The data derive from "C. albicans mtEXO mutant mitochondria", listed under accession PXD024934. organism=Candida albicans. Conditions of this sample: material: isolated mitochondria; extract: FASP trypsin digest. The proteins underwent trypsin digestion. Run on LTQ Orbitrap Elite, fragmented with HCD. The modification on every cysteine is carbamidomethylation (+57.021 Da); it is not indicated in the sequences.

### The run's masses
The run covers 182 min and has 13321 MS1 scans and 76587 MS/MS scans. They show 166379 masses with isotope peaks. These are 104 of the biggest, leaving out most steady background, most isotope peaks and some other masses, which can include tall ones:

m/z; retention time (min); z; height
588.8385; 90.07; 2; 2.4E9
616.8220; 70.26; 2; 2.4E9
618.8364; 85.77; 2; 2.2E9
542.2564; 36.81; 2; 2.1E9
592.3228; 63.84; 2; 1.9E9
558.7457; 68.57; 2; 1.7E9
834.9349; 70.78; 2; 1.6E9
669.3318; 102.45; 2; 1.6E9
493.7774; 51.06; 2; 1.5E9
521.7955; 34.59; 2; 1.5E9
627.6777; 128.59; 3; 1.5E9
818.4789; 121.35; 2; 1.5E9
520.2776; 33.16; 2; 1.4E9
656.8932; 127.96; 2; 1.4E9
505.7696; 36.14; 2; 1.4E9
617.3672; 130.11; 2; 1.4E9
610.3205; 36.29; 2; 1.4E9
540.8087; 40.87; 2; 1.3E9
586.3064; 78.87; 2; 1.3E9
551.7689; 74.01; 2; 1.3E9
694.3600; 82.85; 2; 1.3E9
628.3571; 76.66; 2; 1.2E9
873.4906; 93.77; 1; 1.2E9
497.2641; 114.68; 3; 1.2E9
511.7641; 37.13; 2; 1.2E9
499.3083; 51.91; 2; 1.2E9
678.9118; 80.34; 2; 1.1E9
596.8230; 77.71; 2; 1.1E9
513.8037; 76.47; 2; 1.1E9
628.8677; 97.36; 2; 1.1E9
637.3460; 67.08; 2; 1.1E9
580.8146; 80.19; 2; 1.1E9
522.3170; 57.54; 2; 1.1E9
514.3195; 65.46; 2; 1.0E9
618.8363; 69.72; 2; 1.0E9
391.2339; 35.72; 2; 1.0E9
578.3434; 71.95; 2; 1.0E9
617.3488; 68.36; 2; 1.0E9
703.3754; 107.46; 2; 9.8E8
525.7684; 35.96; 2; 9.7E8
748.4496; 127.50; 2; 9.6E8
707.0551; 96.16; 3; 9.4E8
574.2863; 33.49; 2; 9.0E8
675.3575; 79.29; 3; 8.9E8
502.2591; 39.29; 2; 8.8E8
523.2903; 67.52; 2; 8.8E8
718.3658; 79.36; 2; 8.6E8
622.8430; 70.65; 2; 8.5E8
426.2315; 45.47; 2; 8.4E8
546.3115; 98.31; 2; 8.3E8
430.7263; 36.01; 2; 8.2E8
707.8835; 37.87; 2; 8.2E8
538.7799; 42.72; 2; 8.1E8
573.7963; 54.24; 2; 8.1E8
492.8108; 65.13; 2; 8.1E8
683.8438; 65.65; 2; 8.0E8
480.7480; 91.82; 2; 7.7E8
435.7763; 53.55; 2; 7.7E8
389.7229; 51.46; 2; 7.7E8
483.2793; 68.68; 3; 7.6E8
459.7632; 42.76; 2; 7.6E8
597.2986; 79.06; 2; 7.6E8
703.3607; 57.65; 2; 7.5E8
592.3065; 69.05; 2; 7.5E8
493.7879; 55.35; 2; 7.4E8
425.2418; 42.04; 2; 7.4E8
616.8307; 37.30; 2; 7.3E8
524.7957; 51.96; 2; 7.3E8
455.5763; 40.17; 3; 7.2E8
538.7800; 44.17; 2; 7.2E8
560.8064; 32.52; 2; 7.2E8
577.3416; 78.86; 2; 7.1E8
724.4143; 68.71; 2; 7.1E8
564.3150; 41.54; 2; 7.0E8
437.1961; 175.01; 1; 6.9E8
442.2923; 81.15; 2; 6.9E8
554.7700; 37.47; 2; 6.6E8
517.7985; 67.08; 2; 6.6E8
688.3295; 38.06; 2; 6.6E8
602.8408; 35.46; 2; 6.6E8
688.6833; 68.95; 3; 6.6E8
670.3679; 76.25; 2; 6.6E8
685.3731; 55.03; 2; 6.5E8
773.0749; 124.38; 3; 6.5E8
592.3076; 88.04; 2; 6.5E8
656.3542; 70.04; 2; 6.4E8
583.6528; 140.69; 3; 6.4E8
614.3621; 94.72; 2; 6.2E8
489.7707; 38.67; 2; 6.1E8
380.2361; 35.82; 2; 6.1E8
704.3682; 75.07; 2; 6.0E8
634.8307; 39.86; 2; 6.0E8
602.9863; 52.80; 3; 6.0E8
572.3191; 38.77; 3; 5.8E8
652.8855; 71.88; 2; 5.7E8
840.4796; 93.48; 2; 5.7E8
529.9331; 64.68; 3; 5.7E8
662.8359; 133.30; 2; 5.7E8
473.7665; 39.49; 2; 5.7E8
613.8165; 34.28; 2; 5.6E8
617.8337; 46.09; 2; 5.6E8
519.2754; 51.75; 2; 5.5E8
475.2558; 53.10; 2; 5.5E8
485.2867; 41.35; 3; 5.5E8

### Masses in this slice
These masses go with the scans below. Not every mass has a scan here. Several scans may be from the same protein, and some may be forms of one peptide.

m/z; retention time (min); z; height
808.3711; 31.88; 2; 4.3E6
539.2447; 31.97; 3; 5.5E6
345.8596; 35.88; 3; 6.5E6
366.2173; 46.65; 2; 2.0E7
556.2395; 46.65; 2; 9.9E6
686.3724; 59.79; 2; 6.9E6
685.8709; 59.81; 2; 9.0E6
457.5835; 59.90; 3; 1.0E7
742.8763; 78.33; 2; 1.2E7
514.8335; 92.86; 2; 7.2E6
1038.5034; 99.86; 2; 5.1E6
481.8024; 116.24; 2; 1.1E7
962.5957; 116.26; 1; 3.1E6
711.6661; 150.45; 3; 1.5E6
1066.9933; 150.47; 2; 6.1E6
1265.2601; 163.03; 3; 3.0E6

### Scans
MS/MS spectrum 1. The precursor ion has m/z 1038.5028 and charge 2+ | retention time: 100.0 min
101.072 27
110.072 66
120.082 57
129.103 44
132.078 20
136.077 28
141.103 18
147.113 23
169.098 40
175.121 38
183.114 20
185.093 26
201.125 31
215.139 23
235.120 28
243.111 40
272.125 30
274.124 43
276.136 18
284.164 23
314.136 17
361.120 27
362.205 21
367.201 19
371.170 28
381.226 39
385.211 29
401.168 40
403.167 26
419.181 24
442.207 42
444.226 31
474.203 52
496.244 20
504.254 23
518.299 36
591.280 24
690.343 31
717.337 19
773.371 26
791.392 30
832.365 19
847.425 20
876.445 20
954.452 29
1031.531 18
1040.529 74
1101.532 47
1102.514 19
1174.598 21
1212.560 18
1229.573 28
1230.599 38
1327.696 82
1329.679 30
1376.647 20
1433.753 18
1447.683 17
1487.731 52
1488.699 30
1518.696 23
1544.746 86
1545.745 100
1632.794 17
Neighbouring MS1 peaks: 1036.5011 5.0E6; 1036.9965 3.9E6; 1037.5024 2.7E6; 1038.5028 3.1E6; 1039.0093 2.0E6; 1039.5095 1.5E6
Peak identities:
  101.072 Imm-Q
  120.082 Imm-F
  129.103 y1-H2O
  136.077 Imm-Y
  147.113 y1
  183.114 b2-H2O
  201.125 b2
  272.125 int(DGV)
  284.164 b3-H2O
  362.205 y3
  385.211 b4-H2O
  419.181 int(STTE)
  444.226 int(PAFQ)
  518.299 y5
  690.343 y7
  773.371 y8-H2O
  791.392 y8
  847.425 b8
  954.452 y9
  1101.532 y10
  1212.560 y11-NH3
  1229.573 y11
  1376.647 y12
  1447.683 y13
  1544.746 y14
  1545.745 y14 isotope
Peptide: ISTTEPAFQFYTGDGVNTK
Certainty: 0.99
From: Bifunctional protein GAL10 (GAL10, A0A1D8PCN0)

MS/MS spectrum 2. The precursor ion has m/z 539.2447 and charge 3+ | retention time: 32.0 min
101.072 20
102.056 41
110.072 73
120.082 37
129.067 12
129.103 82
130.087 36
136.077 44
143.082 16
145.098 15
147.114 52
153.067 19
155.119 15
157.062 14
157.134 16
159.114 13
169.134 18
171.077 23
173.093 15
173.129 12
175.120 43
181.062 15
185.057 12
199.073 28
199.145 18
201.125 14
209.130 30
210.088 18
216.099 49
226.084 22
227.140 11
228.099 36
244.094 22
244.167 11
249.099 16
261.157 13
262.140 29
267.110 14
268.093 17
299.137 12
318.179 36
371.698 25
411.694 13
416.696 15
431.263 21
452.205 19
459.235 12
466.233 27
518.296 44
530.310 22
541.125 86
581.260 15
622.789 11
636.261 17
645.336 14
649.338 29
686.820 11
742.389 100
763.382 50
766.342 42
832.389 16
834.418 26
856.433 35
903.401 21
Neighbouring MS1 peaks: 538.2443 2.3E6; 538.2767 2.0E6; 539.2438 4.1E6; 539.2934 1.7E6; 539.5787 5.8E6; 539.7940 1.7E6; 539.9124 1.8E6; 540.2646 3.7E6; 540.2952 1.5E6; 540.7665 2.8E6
Peak identities:
  102.056 Imm-E
  110.072 Imm-H
  120.082 Imm-F
  129.103 y1-H2O
  130.087 y1-NH3
  147.114 y1
  216.099 a2
  226.084 b2-H2O
  244.094 b2
  262.140 y2
  452.205 y9²⁺
  466.233 y4
  581.260 y5
  622.789 y12²⁺
  686.820 y14²⁺
  766.342 y8
  903.401 y9
Peptide: NEGANNLHGGAN[+0.9840]GFDK
Certainty: 0.98
From: Bifunctional protein GAL10 (GAL10, A0A1D8PCN0)

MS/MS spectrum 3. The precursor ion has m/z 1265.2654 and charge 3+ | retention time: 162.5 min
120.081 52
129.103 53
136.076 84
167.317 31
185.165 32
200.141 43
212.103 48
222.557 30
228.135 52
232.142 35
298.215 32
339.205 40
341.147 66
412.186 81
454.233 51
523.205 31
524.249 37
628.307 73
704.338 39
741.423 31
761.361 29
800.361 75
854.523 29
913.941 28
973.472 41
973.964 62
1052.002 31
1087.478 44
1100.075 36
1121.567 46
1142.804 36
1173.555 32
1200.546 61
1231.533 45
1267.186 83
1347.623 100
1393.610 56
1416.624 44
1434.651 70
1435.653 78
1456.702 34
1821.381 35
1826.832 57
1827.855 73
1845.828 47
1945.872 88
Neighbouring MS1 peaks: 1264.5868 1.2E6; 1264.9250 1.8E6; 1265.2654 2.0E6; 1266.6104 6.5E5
Peak identities:
  120.081 Imm-F
  136.076 Imm-Y
  1416.624 b25-H2O²⁺
Peptide: KSVLSVANM[+15.9949]GFFSSDRCIDEYAENIWNVEPSNV
Certainty: 0.10
Next best: TELAIDDACKDLWKWTTENPFGFN[+0.9840]IENYSWK selected as M+1 0.05; TELAIDDACKDLWKWTTEN[+0.9840]PFGFNIENYSWK selected as M+1 0.05; TELAIDDACKDLWKWTTENPFGFNIEN[+0.9840]YSWK selected as M+1 0.05

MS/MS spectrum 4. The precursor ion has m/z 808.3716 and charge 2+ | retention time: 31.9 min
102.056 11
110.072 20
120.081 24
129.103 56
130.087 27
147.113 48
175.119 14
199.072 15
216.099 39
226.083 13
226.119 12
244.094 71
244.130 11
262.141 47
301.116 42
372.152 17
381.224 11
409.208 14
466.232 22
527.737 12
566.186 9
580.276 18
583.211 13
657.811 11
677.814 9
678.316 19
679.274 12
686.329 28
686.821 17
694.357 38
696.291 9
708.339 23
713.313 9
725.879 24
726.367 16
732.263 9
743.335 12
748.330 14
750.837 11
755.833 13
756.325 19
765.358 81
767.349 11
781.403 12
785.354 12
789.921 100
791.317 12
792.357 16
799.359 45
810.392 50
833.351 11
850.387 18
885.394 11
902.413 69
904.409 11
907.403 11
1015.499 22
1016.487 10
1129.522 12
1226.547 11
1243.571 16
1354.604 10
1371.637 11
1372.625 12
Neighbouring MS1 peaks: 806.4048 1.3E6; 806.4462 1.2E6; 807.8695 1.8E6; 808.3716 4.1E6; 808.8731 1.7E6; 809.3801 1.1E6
Peak identities:
  102.056 Imm-E
  110.072 Imm-H
  120.081 Imm-F
  129.103 y1-H2O
  130.087 y1-NH3
  147.113 y1
  216.099 a2
  226.083 b2-H2O
  244.094 b2
  244.130 y2-H2O
  262.141 y2
  301.116 b3
  372.152 b4
  409.208 y3
  466.232 y4
  580.276 y5
  583.211 b6-NH3
  657.811 y13²⁺
  677.814 y14-NH3²⁺
  678.316 y14-NH3²⁺ isotope
  686.329 y14²⁺
  696.291 b7-NH3
  708.339 y7
  713.313 b7
  748.330 y8-NH3
  750.837 y15²⁺
  765.358 y8
  799.359 p-NH3²⁺
  833.351 b8-NH3
  850.387 b8
  885.394 y9-NH3
  902.413 y9
  907.403 b9
  1015.499 y10
  1129.522 y11
  1226.547 y12-NH3
  1243.571 y12
  1354.604 y14-NH3
  1371.637 y14
Peptide: NEGANNLHGGANGFDK selected as M+1
Certainty: 0.99
From: Bifunctional protein GAL10 (GAL10, A0A1D8PCN0)

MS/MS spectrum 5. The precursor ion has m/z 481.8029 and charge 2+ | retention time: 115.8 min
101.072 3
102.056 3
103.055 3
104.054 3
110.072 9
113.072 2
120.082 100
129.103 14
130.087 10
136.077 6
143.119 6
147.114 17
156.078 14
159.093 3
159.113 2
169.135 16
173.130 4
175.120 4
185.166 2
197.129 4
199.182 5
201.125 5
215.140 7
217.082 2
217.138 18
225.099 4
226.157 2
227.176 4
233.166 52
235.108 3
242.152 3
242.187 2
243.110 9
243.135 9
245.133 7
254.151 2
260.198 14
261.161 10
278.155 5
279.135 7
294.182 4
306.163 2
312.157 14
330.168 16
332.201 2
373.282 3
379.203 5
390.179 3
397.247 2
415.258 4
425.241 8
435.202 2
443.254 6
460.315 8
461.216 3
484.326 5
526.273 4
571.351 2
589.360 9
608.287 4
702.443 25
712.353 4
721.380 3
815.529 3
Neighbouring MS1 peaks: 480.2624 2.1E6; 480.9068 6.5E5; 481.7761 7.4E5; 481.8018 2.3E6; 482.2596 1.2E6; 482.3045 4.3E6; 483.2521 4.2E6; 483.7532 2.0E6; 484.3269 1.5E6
Peak identities:
  102.056 Imm-E
  120.082 Imm-F
  129.103 y1-H2O
  130.087 y1-NH3
  147.114 y1
  173.130 int(SI-CO)
  199.182 int(II-CO)
  201.125 int(SI)
  215.140 int(IE-CO)
  217.082 int(ES)
  227.176 int(II)
  233.166 a2
  242.187 y2-H2O
  243.135 int(IE)
  260.198 y2
  261.161 b2
  312.157 int(IES-H2O)
  330.168 int(IES)
  373.282 y3
  443.254 int(IIES)
  460.315 y4
  571.351 y5-H2O
  589.360 y5
  702.443 y6
  815.529 y7
Peptide: FIIESILK
Certainty: 0.99
From: Bifunctional protein GAL10 (GAL10, A0A1D8PCN0)

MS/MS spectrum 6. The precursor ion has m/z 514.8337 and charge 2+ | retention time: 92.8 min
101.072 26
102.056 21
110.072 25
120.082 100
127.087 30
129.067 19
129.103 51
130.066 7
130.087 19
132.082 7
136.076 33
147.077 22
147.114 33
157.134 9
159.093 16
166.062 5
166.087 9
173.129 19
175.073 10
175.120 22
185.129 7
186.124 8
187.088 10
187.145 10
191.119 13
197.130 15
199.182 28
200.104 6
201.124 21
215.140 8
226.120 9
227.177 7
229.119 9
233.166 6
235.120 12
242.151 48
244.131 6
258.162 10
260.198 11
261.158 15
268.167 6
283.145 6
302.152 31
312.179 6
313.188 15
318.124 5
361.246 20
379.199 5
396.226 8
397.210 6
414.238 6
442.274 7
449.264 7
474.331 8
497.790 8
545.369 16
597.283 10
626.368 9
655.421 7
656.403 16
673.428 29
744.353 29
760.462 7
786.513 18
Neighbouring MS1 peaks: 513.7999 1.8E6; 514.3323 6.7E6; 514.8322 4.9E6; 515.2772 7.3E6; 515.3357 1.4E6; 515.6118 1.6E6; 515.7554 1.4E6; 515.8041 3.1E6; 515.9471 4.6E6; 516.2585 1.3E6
Peak identities:
  101.072 a2
  129.067 b2
  129.103 y1-H2O
  130.087 y1-NH3
  147.114 y1
  242.151 b3
  260.198 y2
  313.188 int(IQA)
  361.246 y3
  414.238 int(QAIT)
  474.331 y4
  545.369 y5
  655.421 y6-H2O
  656.403 y6-NH3
  673.428 y6
  786.513 y7
Peptide: GALIQAITLK selected as M+1
Certainty: 0.99
From: Bifunctional protein GAL10 (GAL10, A0A1D8PCN0)

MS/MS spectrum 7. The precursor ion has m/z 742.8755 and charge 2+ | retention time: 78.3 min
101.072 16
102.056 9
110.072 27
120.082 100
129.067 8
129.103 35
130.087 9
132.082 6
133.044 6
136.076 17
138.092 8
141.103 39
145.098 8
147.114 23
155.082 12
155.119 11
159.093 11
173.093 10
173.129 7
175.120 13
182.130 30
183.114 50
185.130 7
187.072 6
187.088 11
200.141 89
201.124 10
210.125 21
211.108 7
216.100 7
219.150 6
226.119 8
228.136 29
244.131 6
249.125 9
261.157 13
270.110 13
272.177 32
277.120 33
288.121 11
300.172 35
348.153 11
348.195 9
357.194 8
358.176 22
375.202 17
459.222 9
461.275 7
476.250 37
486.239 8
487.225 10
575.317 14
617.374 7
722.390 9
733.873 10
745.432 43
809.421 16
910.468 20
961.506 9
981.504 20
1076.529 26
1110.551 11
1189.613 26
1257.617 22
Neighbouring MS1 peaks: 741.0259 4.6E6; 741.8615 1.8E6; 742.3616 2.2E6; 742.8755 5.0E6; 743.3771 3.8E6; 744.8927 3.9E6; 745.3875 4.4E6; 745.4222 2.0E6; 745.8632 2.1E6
Peak identities:
  101.072 a1
  102.056 Imm-E
  120.082 Imm-F
  129.103 y1-H2O
  130.087 y1-NH3
  145.098 int(AT-CO)
  147.114 y1
  155.082 int(AT-H2O)
  173.093 int(AT)
  173.129 int(VT-CO)
  183.114 int(VT-H2O)
  200.141 a2
  201.124 int(VT)
  210.125 b2-H2O
  211.108 b2-NH3
  216.100 int(TN)
  228.136 b2
  244.131 y2-NH3
  249.125 int(FE-CO)
  261.157 y2
  277.120 int(FE)
  348.195 int(FVT)
  357.194 b3-H2O
  358.176 b3-NH3
  375.202 b3
  459.222 y4-NH3
  476.250 y4
  486.239 b4-H2O
  487.225 b4-NH3
  575.317 y5
  722.390 y6
  733.873 p-H2O²⁺
  809.421 y7
  910.468 y8
  981.504 y9
  1110.551 b10
  1257.617 y11
Peptide: QVFEATSFVTNNK
Certainty: 0.99
From: Bifunctional protein GAL10 (GAL10, A0A1D8PCN0)

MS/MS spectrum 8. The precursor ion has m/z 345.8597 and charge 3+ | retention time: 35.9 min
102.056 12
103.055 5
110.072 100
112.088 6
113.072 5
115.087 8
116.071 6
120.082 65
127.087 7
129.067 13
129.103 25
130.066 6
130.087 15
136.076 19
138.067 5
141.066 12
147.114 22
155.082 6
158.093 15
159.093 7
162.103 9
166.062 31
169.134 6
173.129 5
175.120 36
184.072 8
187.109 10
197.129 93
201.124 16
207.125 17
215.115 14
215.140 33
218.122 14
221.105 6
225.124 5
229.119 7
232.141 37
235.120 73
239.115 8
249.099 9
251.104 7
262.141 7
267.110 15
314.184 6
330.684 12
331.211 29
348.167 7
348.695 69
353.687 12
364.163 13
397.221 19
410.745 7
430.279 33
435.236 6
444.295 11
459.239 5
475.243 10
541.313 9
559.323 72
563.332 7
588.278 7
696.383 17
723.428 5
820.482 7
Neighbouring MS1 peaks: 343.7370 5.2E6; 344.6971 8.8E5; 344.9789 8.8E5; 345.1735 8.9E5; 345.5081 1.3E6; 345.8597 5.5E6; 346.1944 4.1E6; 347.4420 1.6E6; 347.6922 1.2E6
Peak identities:
  102.056 a1
  110.072 Imm-H
  112.088 Imm-R-NH3
  158.093 y1-NH3
  175.120 y1
  201.124 int(EV-CO)
  207.125 int(PH-CO)
  215.115 y2-NH3
  215.140 a2
  225.124 b2-H2O
  229.119 int(EV)
  232.141 y2
  235.120 int(PH)
  239.115 int(HE-CO)
  249.099 int(HE-H2O)
  267.110 int(HE)
  314.184 y3-NH3
  331.211 y3
  348.695 y6²⁺
  364.163 int(PHE)
  397.221 y7²⁺
  430.279 y4
  459.239 b4-H2O
  541.313 y5-H2O
  559.323 y5
  588.278 b5-H2O
  696.383 y6
Peptide: ELPHEVVGR
Certainty: 0.99
From: Bifunctional protein GAL10 (GAL10, A0A1D8PCN0)

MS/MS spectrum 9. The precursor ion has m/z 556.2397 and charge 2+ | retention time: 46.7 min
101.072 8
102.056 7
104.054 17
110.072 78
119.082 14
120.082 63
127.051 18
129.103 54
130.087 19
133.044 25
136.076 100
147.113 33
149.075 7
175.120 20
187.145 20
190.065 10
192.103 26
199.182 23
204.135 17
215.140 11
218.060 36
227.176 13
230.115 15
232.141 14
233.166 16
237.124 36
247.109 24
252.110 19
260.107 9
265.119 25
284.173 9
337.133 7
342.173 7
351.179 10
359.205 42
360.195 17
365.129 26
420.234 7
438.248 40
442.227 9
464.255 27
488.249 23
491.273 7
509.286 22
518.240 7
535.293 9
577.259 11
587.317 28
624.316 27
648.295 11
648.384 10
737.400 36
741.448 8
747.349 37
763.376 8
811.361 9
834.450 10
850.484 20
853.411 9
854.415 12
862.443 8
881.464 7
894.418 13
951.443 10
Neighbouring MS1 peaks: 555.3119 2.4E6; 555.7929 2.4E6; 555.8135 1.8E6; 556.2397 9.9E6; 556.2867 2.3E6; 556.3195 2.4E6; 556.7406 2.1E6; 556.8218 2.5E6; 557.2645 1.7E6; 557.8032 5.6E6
Peak identities:
  102.056 Imm-E
  120.082 Imm-F
  133.044 a1
  175.120 y1
  190.065 a2
  218.060 b2
  337.133 a3
  359.205 y3
  365.129 b3
  488.249 y4
  587.317 y5
  747.349 y6
  894.418 y7
  951.443 y8
Peptide: CGFCVEPSR
Certainty: 0.99
From: Bifunctional protein GAL10 (GAL10, A0A1D8PCN0)

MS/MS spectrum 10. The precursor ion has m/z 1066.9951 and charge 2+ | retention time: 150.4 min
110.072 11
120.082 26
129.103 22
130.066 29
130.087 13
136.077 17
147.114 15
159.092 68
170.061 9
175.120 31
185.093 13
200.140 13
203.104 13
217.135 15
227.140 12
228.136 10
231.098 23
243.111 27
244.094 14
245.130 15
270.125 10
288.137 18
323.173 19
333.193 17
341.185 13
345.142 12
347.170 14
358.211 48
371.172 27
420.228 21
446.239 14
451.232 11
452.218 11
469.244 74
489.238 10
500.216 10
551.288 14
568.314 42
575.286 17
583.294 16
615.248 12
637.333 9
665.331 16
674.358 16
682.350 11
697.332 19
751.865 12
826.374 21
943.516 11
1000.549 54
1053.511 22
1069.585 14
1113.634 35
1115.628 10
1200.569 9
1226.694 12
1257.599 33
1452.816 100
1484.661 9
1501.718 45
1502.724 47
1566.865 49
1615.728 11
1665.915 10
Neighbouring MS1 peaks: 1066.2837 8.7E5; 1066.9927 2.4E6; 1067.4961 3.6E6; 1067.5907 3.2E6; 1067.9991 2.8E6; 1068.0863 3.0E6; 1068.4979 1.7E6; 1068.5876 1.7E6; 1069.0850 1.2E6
Peak identities:
  120.082 Imm-F
  129.103 y1-H2O
  130.087 y1-NH3
  136.077 Imm-Y
  147.114 y1
  159.092 Imm-W
  270.125 b2-H2O
  288.137 b2
  333.193 y2
  345.142 int(TEN)
  371.172 b3-H2O
  420.228 y3
  500.216 b4-H2O
  583.294 y4
  615.248 b5-NH3
  697.332 y5
  826.374 y6
  1053.511 y8
  1200.569 y9
  1257.599 y10
  1484.661 y12-NH3
  1501.718 y12
  1502.724 y12 isotope
  1615.728 y13
Peptide: WTTENPFGFNIENYSWK
Certainty: 0.99
From: Bifunctional protein GAL10 (GAL10, A0A1D8PCN0)

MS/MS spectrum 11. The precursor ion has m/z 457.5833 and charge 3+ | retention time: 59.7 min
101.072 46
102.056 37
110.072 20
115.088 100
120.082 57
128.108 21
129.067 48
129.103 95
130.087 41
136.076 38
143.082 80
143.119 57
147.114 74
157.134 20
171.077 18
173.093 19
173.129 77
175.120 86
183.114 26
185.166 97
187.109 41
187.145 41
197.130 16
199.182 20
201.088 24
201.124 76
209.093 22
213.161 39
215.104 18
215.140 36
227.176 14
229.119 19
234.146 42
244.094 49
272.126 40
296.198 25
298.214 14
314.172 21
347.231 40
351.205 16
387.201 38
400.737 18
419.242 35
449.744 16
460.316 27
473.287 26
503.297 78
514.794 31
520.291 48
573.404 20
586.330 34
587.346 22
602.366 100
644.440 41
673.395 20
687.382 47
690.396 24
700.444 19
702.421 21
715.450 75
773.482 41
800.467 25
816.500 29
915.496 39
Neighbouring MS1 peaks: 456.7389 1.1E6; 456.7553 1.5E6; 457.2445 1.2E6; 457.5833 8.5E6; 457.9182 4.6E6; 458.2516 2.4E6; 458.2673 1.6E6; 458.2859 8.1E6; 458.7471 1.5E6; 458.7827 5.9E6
Peak identities:
  101.072 a2
  129.067 b2
  175.120 y1
  244.094 b3
  387.201 y3
  400.737 y7²⁺
  514.794 y9²⁺
  586.330 y5
  687.382 y6
  800.467 y7
  915.496 y8
Peptide: AGDVLDLTAKPDR
Certainty: 0.99
From: Bifunctional protein GAL10 (GAL10, A0A1D8PCN0)
Another precursor seems to contribute: AAEALLLSK [z=2] - b2 143.082, y1 147.114, y2 234.146, b3 272.126, y3 347.231, y4 460.316, y5 573.404, y6 644.440, y7 773.482

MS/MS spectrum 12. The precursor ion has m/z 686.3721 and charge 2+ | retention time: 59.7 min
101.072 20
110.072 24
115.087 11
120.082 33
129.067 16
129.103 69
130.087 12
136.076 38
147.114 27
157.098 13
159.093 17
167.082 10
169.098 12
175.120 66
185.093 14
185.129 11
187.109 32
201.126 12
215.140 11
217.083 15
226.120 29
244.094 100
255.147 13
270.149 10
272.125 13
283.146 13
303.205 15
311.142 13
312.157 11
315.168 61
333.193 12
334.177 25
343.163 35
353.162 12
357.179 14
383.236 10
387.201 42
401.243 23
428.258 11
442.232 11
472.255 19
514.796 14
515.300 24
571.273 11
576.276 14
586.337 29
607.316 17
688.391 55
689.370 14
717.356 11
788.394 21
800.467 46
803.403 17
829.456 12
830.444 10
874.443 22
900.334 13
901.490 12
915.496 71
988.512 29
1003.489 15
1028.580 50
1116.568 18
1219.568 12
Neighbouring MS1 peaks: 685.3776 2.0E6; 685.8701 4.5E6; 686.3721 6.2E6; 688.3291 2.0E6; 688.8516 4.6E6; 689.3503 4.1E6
Peak identities:
  101.072 a2
  129.067 b2
  175.120 y1
  244.094 b3
  272.125 int(GDV)
  315.168 a4
  343.163 b4
  387.201 y3
  514.796 y9²⁺
  515.300 y4
  571.273 b6
  586.337 y5
  800.467 y7
  915.496 y8
  1028.580 y9
Peptide: AGDVLDLTAKPDR selected as M+1
Certainty: 0.99
From: Bifunctional protein GAL10 (GAL10, A0A1D8PCN0)

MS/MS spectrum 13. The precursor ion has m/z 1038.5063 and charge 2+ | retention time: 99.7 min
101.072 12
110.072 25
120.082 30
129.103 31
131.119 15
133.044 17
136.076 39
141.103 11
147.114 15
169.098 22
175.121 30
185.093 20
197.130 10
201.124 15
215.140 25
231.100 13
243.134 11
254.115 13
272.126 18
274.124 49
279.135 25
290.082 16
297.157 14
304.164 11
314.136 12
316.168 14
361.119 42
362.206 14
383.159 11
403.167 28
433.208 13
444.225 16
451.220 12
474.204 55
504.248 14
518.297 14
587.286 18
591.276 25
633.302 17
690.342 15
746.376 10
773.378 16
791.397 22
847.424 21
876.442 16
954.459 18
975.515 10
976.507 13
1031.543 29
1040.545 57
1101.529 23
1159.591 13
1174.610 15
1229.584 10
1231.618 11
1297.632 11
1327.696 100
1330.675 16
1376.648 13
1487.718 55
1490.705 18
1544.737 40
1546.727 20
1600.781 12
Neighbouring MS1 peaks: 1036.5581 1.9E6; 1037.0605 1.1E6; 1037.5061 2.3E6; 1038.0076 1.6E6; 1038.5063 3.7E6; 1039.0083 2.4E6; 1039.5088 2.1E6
Same precursor as scan 1 and at about the same time. Shared peaks include scan 1's y5, y7, y8, y9, y10, y11, y12 and y14.
Peak identities:
  101.072 Imm-Q
  120.082 Imm-F
  129.103 y1-H2O
  136.076 Imm-Y
  147.114 y1
  201.124 b2
  272.126 int(DGV)
  316.168 int(PAF)
  362.206 y3
  444.225 int(PAFQ)
  518.297 y5
  690.342 y7
  773.378 y8-H2O
  791.397 y8
  847.424 b8
  954.459 y9
  1101.529 y10
  1229.584 y11
  1376.648 y12
  1544.737 y14
Peptide: ISTTEPAFQFYTGDGVNTK
Certainty: 0.99
From: Bifunctional protein GAL10 (GAL10, A0A1D8PCN0)

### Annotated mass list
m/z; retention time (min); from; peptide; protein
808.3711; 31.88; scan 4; NEGANNLHGGANGFDK selected as M+1; GAL10
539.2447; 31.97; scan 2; NEGANNLHGGAN[+0.9840]GFDK; GAL10
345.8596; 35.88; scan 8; ELPHEVVGR; GAL10
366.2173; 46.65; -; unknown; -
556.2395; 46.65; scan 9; CGFCVEPSR; GAL10
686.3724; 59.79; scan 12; AGDVLDLTAKPDR selected as M+1; GAL10
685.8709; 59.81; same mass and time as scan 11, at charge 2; AGDVLDLTAKPDR; GAL10
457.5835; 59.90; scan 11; AGDVLDLTAKPDR; GAL10
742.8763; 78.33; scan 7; QVFEATSFVTNNK; GAL10
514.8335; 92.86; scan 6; GALIQAITLK selected as M+1; GAL10
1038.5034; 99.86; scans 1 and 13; ISTTEPAFQFYTGDGVNTK; GAL10
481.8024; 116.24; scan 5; FIIESILK; GAL10
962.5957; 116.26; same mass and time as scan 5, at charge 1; FIIESILK; GAL10
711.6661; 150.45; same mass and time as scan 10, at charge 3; WTTENPFGFNIENYSWK; GAL10
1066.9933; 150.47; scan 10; WTTENPFGFNIENYSWK; GAL10
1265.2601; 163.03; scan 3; KSVLSVANM[+15.9949]GFFSSDRCIDEYAENIWNVEPSNV (only a guess); -

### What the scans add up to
- Scans 1, 2, 4, 5, 6, 7, 8, 9, 10, 11, 12 and 13: 9 peptides of Bifunctional protein GAL10 (GAL10, A0A1D8PCN0). These scans cover residues 162-169, 294-302, 304-316, 339-355, 380-389, 439-454, 597-609, 612-630 and 636-644 of its 675 residues.